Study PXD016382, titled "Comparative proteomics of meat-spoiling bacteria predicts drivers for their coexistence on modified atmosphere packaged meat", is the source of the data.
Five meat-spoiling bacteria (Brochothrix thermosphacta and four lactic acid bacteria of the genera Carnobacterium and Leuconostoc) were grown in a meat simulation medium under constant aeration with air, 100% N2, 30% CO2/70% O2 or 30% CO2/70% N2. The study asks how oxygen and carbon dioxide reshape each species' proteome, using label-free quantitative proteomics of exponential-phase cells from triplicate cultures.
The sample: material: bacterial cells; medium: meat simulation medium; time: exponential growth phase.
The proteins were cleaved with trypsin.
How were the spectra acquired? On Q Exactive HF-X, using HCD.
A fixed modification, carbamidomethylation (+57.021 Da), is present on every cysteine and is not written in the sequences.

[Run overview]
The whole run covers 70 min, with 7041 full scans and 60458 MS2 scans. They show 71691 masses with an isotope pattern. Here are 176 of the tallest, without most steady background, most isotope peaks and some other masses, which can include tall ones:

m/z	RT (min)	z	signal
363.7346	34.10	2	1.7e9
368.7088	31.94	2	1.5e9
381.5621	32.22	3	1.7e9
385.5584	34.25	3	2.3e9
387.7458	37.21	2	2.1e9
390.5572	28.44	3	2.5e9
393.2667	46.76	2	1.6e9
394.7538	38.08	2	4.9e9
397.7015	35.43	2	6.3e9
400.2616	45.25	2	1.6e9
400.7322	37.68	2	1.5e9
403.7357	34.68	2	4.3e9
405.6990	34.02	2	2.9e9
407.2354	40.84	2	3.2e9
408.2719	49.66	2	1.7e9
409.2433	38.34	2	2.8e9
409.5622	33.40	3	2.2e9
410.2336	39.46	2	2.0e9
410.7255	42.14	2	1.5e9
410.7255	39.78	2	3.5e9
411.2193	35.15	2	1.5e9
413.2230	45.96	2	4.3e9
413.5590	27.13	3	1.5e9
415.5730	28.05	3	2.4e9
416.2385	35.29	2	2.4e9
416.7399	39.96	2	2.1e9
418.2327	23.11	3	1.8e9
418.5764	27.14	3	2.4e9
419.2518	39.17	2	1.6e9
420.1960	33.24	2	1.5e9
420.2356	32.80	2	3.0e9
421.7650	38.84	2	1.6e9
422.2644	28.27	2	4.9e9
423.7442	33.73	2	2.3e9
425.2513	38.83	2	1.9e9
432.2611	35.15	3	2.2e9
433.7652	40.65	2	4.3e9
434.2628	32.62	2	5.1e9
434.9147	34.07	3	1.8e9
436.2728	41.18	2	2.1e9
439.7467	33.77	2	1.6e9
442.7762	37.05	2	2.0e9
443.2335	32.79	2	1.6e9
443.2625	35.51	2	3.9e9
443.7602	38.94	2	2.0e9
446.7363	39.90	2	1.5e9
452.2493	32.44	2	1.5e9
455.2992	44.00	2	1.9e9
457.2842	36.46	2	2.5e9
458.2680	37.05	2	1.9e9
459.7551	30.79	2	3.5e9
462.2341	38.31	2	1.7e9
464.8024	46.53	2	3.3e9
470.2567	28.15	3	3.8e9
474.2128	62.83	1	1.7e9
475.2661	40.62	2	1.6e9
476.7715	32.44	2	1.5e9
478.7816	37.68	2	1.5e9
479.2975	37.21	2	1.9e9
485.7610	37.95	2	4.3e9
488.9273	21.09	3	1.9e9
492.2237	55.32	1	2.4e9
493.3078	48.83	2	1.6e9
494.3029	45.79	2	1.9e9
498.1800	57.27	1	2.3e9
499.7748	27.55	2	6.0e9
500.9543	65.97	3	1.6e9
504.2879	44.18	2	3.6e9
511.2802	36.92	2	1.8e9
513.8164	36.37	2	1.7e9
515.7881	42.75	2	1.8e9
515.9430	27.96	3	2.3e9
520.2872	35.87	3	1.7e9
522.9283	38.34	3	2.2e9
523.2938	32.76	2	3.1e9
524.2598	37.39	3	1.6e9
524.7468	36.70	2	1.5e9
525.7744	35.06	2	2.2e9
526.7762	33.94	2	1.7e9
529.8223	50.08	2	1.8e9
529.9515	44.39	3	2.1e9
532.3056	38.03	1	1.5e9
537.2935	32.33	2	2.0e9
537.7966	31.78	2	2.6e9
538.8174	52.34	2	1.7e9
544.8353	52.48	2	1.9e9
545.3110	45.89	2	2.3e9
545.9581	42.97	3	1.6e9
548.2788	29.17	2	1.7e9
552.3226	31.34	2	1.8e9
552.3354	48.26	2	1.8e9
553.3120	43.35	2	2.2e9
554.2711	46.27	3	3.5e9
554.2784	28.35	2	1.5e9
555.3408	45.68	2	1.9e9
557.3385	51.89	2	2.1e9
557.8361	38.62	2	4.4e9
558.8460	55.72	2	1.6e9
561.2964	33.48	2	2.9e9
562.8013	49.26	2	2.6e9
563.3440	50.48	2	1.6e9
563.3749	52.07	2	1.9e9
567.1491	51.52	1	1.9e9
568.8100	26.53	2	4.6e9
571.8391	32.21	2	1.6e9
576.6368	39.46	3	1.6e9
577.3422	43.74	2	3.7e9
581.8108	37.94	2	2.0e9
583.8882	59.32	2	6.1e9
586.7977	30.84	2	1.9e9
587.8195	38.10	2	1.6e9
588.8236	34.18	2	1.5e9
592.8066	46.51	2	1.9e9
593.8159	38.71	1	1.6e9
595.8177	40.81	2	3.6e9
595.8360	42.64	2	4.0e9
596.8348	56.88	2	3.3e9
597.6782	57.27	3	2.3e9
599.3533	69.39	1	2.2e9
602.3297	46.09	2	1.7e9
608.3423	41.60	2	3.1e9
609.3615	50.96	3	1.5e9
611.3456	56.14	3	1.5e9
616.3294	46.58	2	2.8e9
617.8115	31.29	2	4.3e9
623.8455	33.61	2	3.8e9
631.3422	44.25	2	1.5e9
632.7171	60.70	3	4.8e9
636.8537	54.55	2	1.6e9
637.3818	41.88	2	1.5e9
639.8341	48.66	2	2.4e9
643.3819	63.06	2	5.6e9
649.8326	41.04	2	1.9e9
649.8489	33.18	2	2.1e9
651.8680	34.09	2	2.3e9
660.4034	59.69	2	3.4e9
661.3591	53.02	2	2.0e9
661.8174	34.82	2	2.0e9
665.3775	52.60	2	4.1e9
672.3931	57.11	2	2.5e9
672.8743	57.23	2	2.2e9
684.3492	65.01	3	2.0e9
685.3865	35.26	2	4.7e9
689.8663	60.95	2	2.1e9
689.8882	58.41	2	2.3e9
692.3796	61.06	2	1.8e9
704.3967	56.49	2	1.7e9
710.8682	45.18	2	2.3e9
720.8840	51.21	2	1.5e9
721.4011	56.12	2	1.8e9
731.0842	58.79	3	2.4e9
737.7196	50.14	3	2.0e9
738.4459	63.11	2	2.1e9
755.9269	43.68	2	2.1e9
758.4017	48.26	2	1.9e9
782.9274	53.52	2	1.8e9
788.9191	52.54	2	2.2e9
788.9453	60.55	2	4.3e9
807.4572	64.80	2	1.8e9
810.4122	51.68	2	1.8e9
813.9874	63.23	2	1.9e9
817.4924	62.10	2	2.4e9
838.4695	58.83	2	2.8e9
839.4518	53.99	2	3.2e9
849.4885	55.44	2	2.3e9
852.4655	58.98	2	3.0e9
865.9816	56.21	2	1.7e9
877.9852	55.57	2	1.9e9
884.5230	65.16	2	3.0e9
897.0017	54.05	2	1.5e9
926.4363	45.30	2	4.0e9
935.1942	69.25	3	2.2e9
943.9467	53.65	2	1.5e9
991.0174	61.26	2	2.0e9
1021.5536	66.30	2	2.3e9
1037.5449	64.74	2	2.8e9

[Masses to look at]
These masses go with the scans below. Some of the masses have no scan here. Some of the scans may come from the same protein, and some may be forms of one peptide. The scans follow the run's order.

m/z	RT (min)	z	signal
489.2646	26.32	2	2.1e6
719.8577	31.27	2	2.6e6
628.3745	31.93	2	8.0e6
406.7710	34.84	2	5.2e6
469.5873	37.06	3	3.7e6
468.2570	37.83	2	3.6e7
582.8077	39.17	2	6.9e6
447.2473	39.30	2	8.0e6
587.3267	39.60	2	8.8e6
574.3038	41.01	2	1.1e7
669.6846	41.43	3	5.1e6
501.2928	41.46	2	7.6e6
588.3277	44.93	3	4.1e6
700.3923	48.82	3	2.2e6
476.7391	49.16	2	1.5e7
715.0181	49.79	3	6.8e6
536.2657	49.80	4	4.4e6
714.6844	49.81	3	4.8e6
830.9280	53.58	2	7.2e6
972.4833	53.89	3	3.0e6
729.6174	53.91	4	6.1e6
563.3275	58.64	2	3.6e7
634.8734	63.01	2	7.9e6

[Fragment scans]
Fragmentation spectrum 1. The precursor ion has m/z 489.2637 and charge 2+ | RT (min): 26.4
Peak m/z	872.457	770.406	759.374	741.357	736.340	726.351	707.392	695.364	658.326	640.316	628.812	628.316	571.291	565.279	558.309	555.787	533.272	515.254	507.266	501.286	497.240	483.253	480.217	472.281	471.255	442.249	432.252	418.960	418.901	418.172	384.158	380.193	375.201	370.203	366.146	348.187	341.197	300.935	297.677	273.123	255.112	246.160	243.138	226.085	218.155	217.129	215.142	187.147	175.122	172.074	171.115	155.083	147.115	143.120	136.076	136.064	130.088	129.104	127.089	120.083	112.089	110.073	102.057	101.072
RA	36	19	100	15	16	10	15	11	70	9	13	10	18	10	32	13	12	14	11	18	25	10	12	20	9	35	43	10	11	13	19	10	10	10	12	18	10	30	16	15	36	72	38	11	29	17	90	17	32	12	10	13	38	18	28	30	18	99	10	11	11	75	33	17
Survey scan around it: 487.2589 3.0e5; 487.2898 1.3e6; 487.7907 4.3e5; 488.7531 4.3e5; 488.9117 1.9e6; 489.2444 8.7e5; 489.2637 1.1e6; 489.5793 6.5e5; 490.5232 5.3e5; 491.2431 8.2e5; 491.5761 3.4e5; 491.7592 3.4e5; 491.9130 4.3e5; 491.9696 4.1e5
Sequence: KLEEMTAR 90%
What each peak is:
175.122 y1 +R
246.160 y2 +A
736.340 y6
483.253 b4-NH3

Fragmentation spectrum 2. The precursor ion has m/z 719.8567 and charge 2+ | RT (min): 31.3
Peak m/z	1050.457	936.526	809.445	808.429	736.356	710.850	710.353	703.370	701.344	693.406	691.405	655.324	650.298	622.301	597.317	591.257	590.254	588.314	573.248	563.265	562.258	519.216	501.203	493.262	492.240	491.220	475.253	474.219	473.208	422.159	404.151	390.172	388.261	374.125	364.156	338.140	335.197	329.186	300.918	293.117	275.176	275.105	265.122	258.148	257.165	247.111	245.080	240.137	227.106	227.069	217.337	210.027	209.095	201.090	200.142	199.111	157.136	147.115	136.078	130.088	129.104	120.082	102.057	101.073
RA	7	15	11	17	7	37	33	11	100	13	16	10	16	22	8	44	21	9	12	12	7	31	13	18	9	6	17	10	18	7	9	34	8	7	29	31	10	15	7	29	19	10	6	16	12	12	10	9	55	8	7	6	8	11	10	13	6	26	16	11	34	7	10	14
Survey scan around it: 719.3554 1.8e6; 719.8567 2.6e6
Sequence: EDEQKDGTFLQK via the M+1 peak 99%
What each peak is:
147.115 y1 +K
275.176 y2 +Q
388.261 y3 +L
693.406 y6 +GTF
808.429 y7 +D
936.526 y8 +K
597.317 y10²⁺ +EQ
245.080 b2 +ED
374.125 b3 +E
1050.457 b9
129.104 y1-H2O
130.088 y1-NH3
257.165 y2-H2O
258.148 y2-NH3
588.314 y10-H2O²⁺
227.069 b2-H2O
364.156 b6-H2O²⁺
102.057 a1
710.353 parent-H2O²⁺
710.850 parent-NH3²⁺
101.073 imm Q
120.082 imm F

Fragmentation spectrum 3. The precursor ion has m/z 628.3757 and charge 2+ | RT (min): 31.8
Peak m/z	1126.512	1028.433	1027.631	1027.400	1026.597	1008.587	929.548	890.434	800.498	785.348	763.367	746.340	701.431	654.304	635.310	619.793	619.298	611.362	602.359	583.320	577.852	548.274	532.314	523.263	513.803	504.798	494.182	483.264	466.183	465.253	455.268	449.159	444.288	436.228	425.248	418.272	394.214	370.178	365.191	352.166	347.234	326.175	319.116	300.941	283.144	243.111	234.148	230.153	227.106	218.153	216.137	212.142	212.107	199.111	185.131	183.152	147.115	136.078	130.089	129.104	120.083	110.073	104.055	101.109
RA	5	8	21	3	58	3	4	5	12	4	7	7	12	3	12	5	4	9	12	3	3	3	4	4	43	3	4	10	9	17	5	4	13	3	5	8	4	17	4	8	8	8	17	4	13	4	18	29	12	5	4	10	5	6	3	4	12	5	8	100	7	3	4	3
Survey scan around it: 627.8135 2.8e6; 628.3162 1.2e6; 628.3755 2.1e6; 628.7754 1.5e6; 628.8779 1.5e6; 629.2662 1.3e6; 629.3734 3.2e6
Sequence: TKPEVVGTPISK 99%
What each peak is:
147.115 y1 +K
234.148 y2 +S
347.234 y3 +I
444.288 y4 +P
602.359 y6 +GT
701.431 y7 +V
800.498 y8 +V
929.548 y9 +E
1026.597 y10 +P
513.803 y10²⁺
577.852 y11²⁺ +K
230.153 b2 +TK
129.104 y1-H2O
130.089 y1-NH3
216.137 y2-H2O
1008.587 y10-H2O
504.798 y10-H2O²⁺
212.142 b2-H2O
326.175 int. PEV
425.248 int. PEVV
583.320 int. PEVVGT
101.109 imm K
Another precursor seems to contribute: KVNQMMSAMSK, charge 2, m/z 627.81; its peaks: y3 365.191, y4 436.228, y5 523.263, y6 654.304, y7 785.348, b8 890.434

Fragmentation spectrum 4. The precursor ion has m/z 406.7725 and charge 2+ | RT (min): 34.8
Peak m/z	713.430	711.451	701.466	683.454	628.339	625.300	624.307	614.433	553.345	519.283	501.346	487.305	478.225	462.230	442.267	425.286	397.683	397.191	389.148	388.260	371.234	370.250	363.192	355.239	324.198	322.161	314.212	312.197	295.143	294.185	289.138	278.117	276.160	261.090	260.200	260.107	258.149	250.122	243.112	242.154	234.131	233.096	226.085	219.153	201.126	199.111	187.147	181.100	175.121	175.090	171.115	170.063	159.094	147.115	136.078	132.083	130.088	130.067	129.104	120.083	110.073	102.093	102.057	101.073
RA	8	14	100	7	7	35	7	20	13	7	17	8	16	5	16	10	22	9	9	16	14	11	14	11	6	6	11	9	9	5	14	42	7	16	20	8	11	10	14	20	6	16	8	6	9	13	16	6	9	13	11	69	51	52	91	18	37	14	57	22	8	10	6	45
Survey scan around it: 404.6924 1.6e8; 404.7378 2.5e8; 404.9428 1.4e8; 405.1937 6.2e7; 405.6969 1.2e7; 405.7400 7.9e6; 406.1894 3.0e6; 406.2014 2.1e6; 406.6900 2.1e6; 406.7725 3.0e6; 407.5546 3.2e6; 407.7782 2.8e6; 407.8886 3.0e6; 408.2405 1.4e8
Sequence: KLDPVIK 35%
What each peak is:
147.115 y1 +K
260.200 y2 +I
553.345 b5
130.088 y1-NH3

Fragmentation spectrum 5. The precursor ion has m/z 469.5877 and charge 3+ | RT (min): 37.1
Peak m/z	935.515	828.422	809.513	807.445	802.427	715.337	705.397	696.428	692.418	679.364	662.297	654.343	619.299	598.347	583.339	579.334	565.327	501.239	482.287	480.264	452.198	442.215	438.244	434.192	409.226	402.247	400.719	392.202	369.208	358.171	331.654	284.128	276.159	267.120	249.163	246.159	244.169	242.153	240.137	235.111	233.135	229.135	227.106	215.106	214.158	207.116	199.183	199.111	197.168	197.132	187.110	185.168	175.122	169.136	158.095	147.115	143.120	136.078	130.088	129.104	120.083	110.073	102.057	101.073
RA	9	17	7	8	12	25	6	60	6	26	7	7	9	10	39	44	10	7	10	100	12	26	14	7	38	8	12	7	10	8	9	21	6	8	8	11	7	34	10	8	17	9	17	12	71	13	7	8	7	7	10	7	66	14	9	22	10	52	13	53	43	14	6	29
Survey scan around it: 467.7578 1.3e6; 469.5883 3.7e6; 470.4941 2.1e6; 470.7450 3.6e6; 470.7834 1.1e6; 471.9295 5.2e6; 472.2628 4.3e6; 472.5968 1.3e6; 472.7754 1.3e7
Sequence: VDEKQDLVAYAR 99%
What each peak is:
175.122 y1 +R
246.159 y2 +A
409.226 y3 +Y
480.264 y4 +A
579.334 y5 +V
692.418 y6 +L
807.445 y7 +D
935.515 y8 +Q
654.343 y11²⁺ +DEK
215.106 b2 +VD
715.337 b6
358.171 b6²⁺
828.422 b7 +L
158.095 y1-NH3
229.135 y2-NH3
392.202 y3-NH3
187.110 a2
501.239 int. DEKQ
101.073 imm Q
102.057 imm E
136.078 imm Y

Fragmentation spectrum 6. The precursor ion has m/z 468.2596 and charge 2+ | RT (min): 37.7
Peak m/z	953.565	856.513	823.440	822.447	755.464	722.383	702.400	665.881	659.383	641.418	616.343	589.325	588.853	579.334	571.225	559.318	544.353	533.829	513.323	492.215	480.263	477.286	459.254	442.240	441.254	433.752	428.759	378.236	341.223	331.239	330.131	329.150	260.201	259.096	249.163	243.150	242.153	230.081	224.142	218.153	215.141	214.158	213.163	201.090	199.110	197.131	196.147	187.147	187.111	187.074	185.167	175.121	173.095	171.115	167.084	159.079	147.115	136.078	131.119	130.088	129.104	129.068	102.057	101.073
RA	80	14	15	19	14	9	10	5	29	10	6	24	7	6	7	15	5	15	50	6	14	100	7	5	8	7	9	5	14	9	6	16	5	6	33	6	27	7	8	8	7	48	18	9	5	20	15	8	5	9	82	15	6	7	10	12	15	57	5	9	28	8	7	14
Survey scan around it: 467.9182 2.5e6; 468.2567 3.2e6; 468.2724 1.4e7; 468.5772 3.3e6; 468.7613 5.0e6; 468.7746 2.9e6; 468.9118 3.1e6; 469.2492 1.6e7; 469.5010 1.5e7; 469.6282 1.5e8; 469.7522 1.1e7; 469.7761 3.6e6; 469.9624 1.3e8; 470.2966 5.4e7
Sequence: QDLVAYAR 35%
What each peak is:
175.121 y1 +R
480.263 y4 +AYA
579.334 y5 +V
101.073 a1
459.254 parent-H2O²⁺
136.078 imm Y

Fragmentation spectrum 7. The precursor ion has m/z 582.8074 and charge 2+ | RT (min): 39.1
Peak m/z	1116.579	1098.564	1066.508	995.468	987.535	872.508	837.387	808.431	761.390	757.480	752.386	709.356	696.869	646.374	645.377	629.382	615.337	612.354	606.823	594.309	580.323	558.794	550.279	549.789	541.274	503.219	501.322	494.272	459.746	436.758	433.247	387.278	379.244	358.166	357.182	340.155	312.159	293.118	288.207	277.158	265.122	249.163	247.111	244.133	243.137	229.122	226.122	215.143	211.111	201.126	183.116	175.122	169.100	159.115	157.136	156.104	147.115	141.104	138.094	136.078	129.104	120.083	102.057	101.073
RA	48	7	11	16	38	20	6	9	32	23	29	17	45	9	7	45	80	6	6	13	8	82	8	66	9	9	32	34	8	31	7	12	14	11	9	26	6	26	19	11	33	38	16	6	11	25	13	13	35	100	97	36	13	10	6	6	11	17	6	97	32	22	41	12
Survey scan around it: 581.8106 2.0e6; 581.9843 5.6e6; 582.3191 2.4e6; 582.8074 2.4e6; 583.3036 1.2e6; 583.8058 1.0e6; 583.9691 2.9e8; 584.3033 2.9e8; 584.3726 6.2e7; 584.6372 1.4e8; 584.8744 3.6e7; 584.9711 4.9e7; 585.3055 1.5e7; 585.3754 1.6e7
Sequence: LDQVEFGTAGK 99%
What each peak is:
147.115 y1 +K
433.247 y5
709.356 y7 +EF
808.431 y8 +V
229.122 b2 +LD
357.182 b3 +Q
129.104 y1-H2O
459.746 y9-H2O²⁺
211.111 b2-H2O
340.155 b3-NH3
201.126 a2
101.073 imm Q
102.057 imm E
120.083 imm F

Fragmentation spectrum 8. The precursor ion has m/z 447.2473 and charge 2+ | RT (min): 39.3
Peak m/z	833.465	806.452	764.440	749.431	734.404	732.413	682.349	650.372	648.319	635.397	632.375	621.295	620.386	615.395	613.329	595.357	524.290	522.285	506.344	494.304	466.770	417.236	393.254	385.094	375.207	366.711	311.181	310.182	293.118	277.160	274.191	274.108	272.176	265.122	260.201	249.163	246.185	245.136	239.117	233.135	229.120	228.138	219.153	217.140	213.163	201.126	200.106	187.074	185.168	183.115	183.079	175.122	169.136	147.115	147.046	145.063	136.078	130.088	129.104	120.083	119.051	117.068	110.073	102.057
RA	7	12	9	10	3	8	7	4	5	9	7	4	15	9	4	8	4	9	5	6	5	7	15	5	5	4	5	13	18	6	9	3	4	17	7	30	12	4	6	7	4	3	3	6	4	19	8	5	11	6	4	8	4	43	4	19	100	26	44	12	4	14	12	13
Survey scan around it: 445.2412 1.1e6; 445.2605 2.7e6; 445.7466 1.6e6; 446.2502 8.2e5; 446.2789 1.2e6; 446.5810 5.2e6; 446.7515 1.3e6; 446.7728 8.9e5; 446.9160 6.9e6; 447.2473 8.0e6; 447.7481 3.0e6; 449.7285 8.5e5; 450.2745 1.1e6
Sequence: SGENIFVK 99%
What each peak is:
147.115 y1 +K
246.185 y2 +V
393.254 y3 +F
506.344 y4 +I
620.386 y5 +N
749.431 y6 +E
806.452 y7 +G
145.063 b2 +SG
274.108 b3 +E
129.104 y1-H2O
130.088 y1-NH3
117.068 a2
375.207 int. NIF
102.057 imm E
120.083 imm F

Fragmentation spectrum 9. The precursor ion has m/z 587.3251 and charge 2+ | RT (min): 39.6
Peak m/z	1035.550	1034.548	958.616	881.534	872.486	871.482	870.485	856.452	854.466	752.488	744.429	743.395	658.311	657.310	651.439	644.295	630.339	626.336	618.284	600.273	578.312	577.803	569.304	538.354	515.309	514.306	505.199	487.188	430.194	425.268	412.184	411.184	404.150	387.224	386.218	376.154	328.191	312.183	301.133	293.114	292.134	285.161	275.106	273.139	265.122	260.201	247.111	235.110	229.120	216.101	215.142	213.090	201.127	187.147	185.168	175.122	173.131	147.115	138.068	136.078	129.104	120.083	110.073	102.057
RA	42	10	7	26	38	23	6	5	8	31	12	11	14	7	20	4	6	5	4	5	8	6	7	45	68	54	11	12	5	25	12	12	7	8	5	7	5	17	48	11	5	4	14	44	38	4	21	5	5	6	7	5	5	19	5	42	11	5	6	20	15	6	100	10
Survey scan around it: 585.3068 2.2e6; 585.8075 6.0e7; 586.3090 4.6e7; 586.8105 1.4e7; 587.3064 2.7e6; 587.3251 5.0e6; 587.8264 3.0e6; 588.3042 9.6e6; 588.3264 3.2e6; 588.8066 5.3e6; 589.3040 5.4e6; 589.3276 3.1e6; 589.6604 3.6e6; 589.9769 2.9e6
Sequence: EYETIIIHR 99%
What each peak is:
175.122 y1 +R
312.183 y2 +H
425.268 y3 +I
538.354 y4 +I
651.439 y5 +I
752.488 y6 +T
881.534 y7 +E
293.114 b2 +EY
275.106 b2-H2O
404.150 b3-H2O
505.199 b4-H2O
618.284 b5-H2O
102.057 a1
265.122 a2
187.147 int. TI-CO
215.142 int. TI
110.073 imm H
136.078 imm Y

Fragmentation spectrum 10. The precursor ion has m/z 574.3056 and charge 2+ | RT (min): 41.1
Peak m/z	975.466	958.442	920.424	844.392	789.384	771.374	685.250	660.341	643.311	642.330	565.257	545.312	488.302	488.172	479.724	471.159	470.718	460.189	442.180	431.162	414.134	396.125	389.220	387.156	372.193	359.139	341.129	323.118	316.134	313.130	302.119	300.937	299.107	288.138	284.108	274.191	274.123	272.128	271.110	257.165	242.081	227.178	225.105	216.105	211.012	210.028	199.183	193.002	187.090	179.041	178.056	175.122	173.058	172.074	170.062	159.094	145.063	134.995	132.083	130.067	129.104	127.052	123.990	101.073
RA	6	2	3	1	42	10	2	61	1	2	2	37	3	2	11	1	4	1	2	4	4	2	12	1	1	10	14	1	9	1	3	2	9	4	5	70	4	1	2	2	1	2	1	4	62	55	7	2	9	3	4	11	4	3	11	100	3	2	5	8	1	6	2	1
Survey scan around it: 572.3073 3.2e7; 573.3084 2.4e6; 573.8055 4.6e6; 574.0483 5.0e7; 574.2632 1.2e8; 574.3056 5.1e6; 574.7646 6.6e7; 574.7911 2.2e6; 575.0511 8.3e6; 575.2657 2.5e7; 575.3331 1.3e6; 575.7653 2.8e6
Sequence: not identified

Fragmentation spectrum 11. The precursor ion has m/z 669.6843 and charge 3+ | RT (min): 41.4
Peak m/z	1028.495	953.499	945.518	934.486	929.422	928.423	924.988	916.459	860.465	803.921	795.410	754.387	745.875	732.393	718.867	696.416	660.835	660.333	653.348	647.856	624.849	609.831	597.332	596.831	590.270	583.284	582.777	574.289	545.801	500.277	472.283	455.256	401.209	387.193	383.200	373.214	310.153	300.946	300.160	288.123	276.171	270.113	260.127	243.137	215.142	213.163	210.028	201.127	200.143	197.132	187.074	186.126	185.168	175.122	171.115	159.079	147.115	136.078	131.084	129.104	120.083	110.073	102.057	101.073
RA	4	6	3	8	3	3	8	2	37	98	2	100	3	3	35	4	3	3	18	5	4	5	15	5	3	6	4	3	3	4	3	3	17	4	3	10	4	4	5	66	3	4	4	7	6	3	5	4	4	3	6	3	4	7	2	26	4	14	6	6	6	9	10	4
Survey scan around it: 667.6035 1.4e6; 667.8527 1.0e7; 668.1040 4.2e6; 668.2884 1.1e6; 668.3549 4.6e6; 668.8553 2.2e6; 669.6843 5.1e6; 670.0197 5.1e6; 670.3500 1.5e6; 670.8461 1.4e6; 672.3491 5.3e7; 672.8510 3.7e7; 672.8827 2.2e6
Sequence: TGEIVAMSQRPTFNAQTR 99%
What each peak is:
175.122 y1 +R
276.171 y2 +T
934.486 y8
545.801 y9²⁺ +R
609.831 y10²⁺ +Q
653.348 y11²⁺ +S
718.867 y12²⁺ +M
754.387 y13²⁺ +A
803.921 y14²⁺ +V
860.465 y15²⁺ +I
924.988 y16²⁺ +E
953.499 y17²⁺ +G
159.079 b2 +TG
288.123 b3 +E
401.209 b4 +I
500.277 b5 +V
745.875 y13-NH3²⁺
795.410 y14-NH3²⁺
270.113 b3-H2O
383.200 b4-H2O
131.084 a2
260.127 a3
373.214 a4
472.283 a5
171.115 int. VA
185.168 int. IV-CO
187.074 int. GE
213.163 int. IV
215.142 int. EI-CO
243.137 int. EI
300.160 int. GEI
101.073 imm Q
102.057 imm E
120.083 imm F

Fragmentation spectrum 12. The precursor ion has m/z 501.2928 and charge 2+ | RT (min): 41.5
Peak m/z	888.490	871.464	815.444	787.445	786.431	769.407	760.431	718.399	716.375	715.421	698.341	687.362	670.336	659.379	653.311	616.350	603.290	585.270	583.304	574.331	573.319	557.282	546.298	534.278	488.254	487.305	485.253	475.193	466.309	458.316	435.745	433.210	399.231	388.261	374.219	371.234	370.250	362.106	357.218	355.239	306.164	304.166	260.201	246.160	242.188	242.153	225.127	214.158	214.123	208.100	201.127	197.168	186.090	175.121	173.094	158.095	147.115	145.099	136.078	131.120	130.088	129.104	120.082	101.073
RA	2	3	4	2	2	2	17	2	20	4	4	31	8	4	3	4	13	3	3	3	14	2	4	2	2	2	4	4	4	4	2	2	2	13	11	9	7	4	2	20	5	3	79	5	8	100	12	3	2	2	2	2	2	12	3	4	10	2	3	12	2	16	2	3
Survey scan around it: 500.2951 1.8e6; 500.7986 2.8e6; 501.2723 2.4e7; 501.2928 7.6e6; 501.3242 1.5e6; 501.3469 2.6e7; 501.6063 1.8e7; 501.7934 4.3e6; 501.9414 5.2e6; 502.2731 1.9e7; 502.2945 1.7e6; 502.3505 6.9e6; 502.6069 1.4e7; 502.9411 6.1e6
Sequence: IQTLLEER 99%
What each peak is:
175.121 y1 +R
304.166 y2 +E
433.210 y3 +E
546.298 y4 +L
659.379 y5 +L
760.431 y6 +T
888.490 y7 +Q
242.153 b2 +IQ
158.095 y1-NH3
871.464 y7-NH3
435.745 y7-H2O²⁺
225.127 b2-NH3
214.158 a2
101.073 imm Q

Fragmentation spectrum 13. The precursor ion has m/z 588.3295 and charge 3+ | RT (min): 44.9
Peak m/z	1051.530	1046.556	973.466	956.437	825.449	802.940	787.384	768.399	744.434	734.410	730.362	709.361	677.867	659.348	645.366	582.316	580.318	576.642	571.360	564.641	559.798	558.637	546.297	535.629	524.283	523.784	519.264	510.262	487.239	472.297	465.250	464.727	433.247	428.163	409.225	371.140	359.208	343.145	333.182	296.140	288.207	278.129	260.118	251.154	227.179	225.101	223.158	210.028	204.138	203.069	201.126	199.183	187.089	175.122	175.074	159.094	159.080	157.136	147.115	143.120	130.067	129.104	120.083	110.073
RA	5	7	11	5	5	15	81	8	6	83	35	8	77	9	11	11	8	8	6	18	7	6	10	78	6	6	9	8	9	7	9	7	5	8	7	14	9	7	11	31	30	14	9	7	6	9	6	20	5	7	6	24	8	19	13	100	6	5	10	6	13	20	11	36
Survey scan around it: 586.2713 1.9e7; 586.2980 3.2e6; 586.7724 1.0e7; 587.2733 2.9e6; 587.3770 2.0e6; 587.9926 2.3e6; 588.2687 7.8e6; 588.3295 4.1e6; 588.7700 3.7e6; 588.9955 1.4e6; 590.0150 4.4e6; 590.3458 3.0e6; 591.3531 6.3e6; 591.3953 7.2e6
Sequence: ILDQKLDQVEFGTAGK via the M+1 peak 85%
What each peak is:
147.115 y1 +K
204.138 y2 +G
433.247 y5 +GTA
580.318 y6 +F
709.361 y7 +E
1051.530 y10 +DQV
768.399 y14²⁺
227.179 b2 +IL
129.104 y1-H2O
199.183 a2
582.316 parent-NH3³⁺
120.083 imm F

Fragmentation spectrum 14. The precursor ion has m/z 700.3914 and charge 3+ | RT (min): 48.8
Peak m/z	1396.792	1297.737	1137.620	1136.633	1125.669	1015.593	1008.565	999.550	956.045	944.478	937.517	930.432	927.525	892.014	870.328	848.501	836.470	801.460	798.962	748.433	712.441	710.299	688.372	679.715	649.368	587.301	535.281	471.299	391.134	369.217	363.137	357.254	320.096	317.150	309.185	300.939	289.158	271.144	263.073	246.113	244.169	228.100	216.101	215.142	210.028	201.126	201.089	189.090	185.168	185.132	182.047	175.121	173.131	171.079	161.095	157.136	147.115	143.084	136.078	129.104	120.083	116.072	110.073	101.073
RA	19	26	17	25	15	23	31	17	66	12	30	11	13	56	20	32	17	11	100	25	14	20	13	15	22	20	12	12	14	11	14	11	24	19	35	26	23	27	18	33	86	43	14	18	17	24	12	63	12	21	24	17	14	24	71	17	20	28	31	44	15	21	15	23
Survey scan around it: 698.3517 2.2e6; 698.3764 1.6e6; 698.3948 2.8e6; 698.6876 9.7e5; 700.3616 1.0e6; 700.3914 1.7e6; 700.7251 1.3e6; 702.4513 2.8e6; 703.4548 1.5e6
Sequence: TSGASVTVVGDGDKIVQQLPK 99%
What each peak is:
147.115 y1 +K
244.169 y2 +P
357.254 y3 +L
712.441 y6 +VQQ
1125.669 y10
1297.737 y12 +GD
649.368 y12²⁺
1396.792 y13 +V
748.433 y14²⁺ +V
798.962 y15²⁺ +T
848.501 y16²⁺ +V
892.014 y17²⁺ +S
927.525 y18²⁺ +A
956.045 y19²⁺ +G
999.550 y20²⁺ +S
189.090 b2 +TS
246.113 b3 +G
317.150 b4 +A
129.104 y1-H2O
171.079 b2-H2O
228.100 b3-H2O
161.095 a2
173.131 int. VT-CO
201.126 int. VT
216.101 int. SGA
101.073 imm Q

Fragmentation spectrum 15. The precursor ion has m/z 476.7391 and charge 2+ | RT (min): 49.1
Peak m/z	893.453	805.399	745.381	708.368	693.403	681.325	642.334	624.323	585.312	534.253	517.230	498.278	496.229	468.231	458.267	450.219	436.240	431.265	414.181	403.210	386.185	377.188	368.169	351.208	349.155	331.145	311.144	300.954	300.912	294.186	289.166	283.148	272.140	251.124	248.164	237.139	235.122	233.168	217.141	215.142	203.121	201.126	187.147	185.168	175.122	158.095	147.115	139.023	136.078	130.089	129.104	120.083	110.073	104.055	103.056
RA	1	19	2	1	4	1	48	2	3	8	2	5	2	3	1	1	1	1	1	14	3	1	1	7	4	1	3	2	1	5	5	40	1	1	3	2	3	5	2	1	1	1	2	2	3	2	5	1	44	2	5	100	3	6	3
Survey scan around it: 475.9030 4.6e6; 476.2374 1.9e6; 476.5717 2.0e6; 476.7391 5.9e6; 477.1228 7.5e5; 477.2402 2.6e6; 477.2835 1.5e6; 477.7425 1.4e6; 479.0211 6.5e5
Sequence: FYGSFGFK 99%
What each peak is:
147.115 y1 +K
294.186 y2 +F
351.208 y3 +G
498.278 y4 +F
585.312 y5 +S
642.334 y6 +G
805.399 y7 +Y
311.144 b2 +FY
368.169 b3 +G
129.104 y1-H2O
130.089 y1-NH3
624.323 y6-H2O
283.148 a2
349.155 int. GSFG
120.083 imm F
136.078 imm Y
Another precursor seems to contribute: YPHVTFFMNGGR, charge 3, m/z 475.90; its peaks: y1 175.122, y3 289.166, y4 403.210, y5 534.253, y6 681.325, b6 745.381

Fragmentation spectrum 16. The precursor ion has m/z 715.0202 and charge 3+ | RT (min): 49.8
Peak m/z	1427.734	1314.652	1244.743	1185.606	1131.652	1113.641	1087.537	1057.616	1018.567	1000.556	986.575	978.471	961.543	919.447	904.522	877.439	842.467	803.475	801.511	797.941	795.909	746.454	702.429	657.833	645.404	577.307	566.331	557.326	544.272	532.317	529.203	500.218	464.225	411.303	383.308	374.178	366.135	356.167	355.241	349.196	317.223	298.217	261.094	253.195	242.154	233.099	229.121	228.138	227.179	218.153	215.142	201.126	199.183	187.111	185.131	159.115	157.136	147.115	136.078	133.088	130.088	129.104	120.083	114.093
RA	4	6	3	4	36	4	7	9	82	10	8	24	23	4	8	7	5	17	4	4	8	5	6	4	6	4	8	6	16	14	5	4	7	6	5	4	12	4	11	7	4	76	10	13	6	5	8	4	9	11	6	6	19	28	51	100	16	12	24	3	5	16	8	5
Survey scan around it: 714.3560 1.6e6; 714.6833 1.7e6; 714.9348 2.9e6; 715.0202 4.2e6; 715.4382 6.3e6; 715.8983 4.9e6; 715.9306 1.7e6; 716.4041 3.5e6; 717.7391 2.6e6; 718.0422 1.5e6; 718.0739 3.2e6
Sequence: SVSDYYLEDDIKHIDMAK via the M+1 peak 99%
What each peak is:
147.115 y1 +K
218.153 y2 +A
349.196 y3 +M
464.225 y4 +D
577.307 y5 +I
842.467 y7 +KH
1185.606 y10 +DDI
1314.652 y11 +E
657.833 y11²⁺
1427.734 y12 +L
795.909 y13²⁺ +Y
877.439 y14²⁺ +Y
978.471 y16²⁺ +SD
187.111 b2 +SV
129.104 y1-H2O
130.088 y1-NH3
201.126 y2-NH3
159.115 a2
366.135 int. SDY
529.203 int. SDYY
136.078 imm Y

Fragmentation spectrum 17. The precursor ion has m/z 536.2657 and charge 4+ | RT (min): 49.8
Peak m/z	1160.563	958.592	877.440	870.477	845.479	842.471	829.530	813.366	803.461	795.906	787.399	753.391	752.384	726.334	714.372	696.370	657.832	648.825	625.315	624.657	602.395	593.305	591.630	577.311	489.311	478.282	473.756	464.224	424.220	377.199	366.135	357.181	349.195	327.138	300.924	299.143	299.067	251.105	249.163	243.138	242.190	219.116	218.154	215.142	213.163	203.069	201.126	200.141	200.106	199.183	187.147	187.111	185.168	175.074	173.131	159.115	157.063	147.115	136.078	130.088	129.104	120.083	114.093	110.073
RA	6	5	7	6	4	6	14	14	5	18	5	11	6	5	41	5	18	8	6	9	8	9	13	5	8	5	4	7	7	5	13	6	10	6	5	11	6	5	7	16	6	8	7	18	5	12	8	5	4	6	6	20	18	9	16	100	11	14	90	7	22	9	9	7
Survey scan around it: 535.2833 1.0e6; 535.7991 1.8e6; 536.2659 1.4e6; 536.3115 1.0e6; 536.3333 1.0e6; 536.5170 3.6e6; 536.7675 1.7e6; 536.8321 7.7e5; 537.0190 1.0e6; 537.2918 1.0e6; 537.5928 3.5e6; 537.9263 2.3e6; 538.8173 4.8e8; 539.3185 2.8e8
Sequence: SVSDYYLEDDIKHIDMAK 99%
What each peak is:
147.115 y1 +K
218.154 y2 +A
349.195 y3 +M
464.224 y4 +D
577.311 y5 +I
714.372 y6 +H
842.471 y7 +K
478.282 y8²⁺ +I
593.305 y10²⁺ +DD
657.832 y11²⁺ +E
795.906 y13²⁺ +YL
877.440 y14²⁺ +Y
187.111 b2 +SV
129.104 y1-H2O
130.088 y1-NH3
200.141 y2-H2O
201.126 y2-NH3
648.825 y11-H2O²⁺
787.399 y13-NH3²⁺
159.115 a2
175.074 int. SD-CO
203.069 int. SD
215.142 int. LE-CO
242.190 int. IK
243.138 int. LE
299.143 int. YY-CO
327.138 int. YY
366.135 int. SDY
110.073 imm H
136.078 imm Y

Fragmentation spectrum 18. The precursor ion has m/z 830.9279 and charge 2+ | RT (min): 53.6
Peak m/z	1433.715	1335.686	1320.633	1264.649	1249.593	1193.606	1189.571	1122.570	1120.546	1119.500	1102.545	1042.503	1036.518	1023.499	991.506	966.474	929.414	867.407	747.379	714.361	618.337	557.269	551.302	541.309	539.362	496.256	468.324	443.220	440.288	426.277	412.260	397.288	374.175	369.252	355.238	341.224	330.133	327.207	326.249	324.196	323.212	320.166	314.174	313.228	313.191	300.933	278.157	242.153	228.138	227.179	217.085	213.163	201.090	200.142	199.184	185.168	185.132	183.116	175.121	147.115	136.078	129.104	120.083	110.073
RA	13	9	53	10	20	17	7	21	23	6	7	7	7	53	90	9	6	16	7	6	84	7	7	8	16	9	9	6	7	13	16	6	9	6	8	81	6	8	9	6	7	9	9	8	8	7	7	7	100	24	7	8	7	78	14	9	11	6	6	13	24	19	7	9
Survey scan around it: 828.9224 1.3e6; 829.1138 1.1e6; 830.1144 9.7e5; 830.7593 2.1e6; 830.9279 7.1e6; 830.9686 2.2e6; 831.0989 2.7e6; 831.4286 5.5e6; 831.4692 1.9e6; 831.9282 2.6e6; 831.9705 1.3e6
Sequence: NLIAEEPFEPGSVMK 99%
What each peak is:
147.115 y1 +K
278.157 y2 +M
618.337 y6
747.379 y7 +E
991.506 y9 +PF
496.256 y9²⁺
1120.546 y10 +E
1249.593 y11 +E
1320.633 y12 +A
1433.715 y13 +I
228.138 b2 +NL
341.224 b3 +I
412.260 b4 +A
541.309 b5 +E
129.104 y1-H2O
1102.545 y10-H2O
323.212 b3-H2O
324.196 b3-NH3
1122.570 b10-H2O
200.142 a2
313.228 a3
185.132 int. IA
201.090 int. AE
314.174 int. IAE
330.133 int. AEE
374.175 int. EPF
443.220 int. IAEE
120.083 imm F
Another precursor seems to contribute: LLVAAAVGVSNDTFQR, charge 2, m/z 830.97; its peaks: y1 175.121, b2 227.179, b3 326.249, b4 397.288, b5 468.324, b6 539.362, y4 551.302, y7 867.407, y8 966.474, y9 1023.499, y11 1193.606, y12 1264.649, y13 1335.686

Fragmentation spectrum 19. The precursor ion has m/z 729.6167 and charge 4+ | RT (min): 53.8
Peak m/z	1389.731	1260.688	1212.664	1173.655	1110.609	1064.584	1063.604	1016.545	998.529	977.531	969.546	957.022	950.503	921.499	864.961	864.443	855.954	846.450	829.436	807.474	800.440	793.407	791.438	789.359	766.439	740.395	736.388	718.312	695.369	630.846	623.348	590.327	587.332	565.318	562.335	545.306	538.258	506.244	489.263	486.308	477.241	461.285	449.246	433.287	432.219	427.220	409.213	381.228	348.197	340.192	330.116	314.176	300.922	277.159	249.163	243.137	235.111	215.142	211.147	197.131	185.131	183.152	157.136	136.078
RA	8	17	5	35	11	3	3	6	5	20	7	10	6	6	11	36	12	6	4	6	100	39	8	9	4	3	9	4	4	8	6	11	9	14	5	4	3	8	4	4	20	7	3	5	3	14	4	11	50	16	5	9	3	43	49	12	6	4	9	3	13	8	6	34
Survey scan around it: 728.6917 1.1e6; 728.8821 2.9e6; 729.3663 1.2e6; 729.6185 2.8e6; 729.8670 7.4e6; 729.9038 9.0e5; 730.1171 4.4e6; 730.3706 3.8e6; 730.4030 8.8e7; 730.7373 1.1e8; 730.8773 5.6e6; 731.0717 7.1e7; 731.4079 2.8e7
Sequence: HVGPDPDAYGSQCGLANIITESFPNKK 90%
What each peak is:
486.308 y4
950.503 y8
766.439 y14²⁺
846.450 y15²⁺ +C
506.244 b5
789.359 b8 +PDA
136.078 imm Y

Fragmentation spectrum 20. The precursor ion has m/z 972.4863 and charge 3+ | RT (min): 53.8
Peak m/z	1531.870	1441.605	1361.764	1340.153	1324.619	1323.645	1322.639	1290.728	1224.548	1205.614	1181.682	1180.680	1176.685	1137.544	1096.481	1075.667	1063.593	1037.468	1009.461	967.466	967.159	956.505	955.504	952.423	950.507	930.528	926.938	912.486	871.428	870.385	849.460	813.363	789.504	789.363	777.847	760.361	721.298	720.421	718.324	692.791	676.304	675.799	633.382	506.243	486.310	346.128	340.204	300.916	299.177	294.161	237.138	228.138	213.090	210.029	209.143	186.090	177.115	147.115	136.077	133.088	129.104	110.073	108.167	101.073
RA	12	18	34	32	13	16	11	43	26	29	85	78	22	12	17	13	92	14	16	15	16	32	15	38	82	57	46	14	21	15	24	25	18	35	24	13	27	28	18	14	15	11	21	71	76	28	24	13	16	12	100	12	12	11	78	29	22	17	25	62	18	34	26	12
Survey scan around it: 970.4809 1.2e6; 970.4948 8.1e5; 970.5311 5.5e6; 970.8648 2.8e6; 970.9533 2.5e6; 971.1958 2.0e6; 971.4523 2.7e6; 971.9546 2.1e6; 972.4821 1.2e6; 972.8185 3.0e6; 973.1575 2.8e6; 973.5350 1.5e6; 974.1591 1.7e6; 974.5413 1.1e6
Same neutral mass as scan 19, at another charge and at about the same time. The peaks in common include that scan's b5, b8, y4 and y8.
Sequence: HVGPDPDAYGSQCGLANIITESFPNKK 99%
What each peak is:
147.115 y1 +K
486.310 y4 +PNK
633.382 y5 +F
720.421 y6 +S
849.460 y7 +E
950.507 y8 +T
1063.593 y9 +I
1176.685 y10 +I
1290.728 y11 +N
1361.764 y12 +A
1531.870 y14 +GL
1205.614 y22²⁺
1340.153 y25²⁺ +GPD
237.138 b2 +HV
294.161 b3 +G
506.243 b5 +PD
718.324 b7 +PD
789.363 b8 +A
952.423 b9 +Y
1009.461 b10 +G
1096.481 b11 +S
1224.548 b12 +Q
692.791 b13²⁺ +C
1441.605 b14 +G
721.298 b14²⁺
777.847 b15²⁺ +L
813.363 b16²⁺ +A
870.385 b17²⁺ +N
926.938 b18²⁺ +I
129.104 y1-H2O
209.143 a2
186.090 int. AN
213.090 int. PD
228.138 int. NI
299.177 int. LAN
340.204 int. PNK
101.073 imm Q
110.073 imm H
136.077 imm Y

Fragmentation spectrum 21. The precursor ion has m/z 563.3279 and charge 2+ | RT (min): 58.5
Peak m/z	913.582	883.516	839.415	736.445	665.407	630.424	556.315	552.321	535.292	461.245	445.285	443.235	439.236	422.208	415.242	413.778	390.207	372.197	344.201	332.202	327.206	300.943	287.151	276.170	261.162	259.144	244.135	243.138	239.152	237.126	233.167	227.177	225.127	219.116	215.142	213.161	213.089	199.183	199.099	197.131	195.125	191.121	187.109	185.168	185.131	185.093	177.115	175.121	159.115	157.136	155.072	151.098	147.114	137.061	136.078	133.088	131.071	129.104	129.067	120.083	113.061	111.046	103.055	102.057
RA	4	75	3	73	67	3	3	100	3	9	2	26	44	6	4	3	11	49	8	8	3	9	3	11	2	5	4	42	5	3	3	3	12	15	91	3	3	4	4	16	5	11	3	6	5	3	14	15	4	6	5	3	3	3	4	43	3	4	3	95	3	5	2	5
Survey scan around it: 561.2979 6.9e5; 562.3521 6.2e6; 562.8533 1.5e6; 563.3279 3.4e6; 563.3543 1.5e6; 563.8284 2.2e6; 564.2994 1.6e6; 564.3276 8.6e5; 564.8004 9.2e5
Sequence: ELFAILYTR 99%
What each peak is:
175.121 y1 +R
276.170 y2 +T
439.236 y3 +Y
552.321 y4 +L
665.407 y5 +I
736.445 y6 +A
883.516 y7 +F
243.138 b2 +EL
390.207 b3 +F
461.245 b4 +A
259.144 y2-NH3
422.208 y3-NH3
535.292 y4-NH3
225.127 b2-H2O
372.197 b3-H2O
443.235 b4-H2O
556.315 b5-H2O
102.057 a1
215.142 a2
157.136 int. AI-CO
185.131 int. AI
191.121 int. FA-CO
199.183 int. IL-CO
219.116 int. FA
227.177 int. IL
233.167 int. LF-CO
261.162 int. LF
332.202 int. LFA
445.285 int. LFAI
120.083 imm F
136.078 imm Y

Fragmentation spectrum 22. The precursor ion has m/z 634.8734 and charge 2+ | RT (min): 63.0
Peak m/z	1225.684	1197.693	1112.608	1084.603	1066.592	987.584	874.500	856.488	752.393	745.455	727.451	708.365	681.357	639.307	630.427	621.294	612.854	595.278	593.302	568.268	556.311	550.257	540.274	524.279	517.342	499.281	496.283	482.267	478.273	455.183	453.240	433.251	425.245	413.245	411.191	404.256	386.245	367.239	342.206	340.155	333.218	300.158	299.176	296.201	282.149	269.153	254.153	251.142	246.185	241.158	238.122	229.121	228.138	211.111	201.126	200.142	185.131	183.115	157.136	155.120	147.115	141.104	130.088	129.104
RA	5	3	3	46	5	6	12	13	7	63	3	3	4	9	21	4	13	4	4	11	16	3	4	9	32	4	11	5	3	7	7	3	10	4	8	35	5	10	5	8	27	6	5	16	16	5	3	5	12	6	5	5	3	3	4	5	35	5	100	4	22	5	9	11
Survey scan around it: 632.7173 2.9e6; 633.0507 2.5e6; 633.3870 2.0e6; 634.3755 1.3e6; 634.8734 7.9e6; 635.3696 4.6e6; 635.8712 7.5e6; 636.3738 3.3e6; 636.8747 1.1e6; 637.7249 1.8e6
Sequence: unassigned

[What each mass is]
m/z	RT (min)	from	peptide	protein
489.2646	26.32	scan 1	KLEEMTAR	GNAT family N-acetyltransferase (A0A1D2LNK5)
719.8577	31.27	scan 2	EDEQKDGTFLQK via the M+1 peak	Penicillin-binding protein (A0A1D2KPS3)
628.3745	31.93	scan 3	TKPEVVGTPISK	Penicillin-binding protein (A0A1D2KPS3)
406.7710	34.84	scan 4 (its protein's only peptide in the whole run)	KLDPVIK (only a guess)	Glycerophosphodiester phosphodiesterase (A0AAW9JXP5), if the peptide is right (rests on one peptide)
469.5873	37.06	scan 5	VDEKQDLVAYAR	GNAT family N-acetyltransferase (A0A1D2LNK5)
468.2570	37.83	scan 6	QDLVAYAR (only a guess)	GNAT family N-acetyltransferase (A0A1D2LNK5), if the peptide is right
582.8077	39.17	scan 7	LDQVEFGTAGK	Penicillin-binding protein (A0A1D2KPS3)
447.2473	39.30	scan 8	SGENIFVK	Penicillin-binding protein (A0A1D2KPS3)
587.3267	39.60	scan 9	EYETIIIHR	Bifunctional oligoribonuclease/PAP phosphatase NrnA (A0A1D2K8M1)
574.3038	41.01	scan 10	unassigned	-
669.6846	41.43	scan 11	TGEIVAMSQRPTFNAQTR	Penicillin-binding protein (A0A1D2KPS3)
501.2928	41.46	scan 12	IQTLLEER	Penicillin-binding protein (A0A1D2KPS3)
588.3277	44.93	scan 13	ILDQKLDQVEFGTAGK via the M+1 peak	Penicillin-binding protein (A0A1D2KPS3)
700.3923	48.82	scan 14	TSGASVTVVGDGDKIVQQLPK	Penicillin-binding protein (A0A1D2KPS3)
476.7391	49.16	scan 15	FYGSFGFK	GNAT family N-acetyltransferase (A0A1D2LNK5)
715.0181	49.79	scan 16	SVSDYYLEDDIKHIDMAK via the M+1 peak	GNAT family N-acetyltransferase (A0A1D2LNK5)
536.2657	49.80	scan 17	SVSDYYLEDDIKHIDMAK	GNAT family N-acetyltransferase (A0A1D2LNK5)
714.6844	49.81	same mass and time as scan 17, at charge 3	SVSDYYLEDDIKHIDMAK	GNAT family N-acetyltransferase (A0A1D2LNK5)
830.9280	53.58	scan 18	NLIAEEPFEPGSVMK	Penicillin-binding protein (A0A1D2KPS3)
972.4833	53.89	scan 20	HVGPDPDAYGSQCGLANIITESFPNKK	Bifunctional oligoribonuclease/PAP phosphatase NrnA (A0A1D2K8M1)
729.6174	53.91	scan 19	HVGPDPDAYGSQCGLANIITESFPNKK	Bifunctional oligoribonuclease/PAP phosphatase NrnA (A0A1D2K8M1)
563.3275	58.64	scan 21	ELFAILYTR	GNAT family N-acetyltransferase (A0A1D2LNK5)
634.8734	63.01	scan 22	unassigned	-

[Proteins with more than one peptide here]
- Scans 1, 5, 15, 16, 17 and 21: 5 peptides of GNAT family N-acetyltransferase (CNY62_05155, A0A1D2LNK5). These scans cover residues 8-24, 52-63 and 119-144 of its 144 residues. Scan 6 may belong here too.
- Scans 2, 3, 7, 8, 11, 12, 13, 14 and 18: 9 peptides of Penicillin-binding protein (BTBSAS_30099, A0A1D2KPS3). These scans cover residues 124-139, 182-193, 248-255, 277-294, 303-317, 468-479 and 617-645 of its 749 residues.
- Scans 9, 19 and 20: 2 peptides of Bifunctional oligoribonuclease/PAP phosphatase NrnA (CNY62_08760, A0A1D2K8M1). These scans cover residues 11-46 of its 309 residues.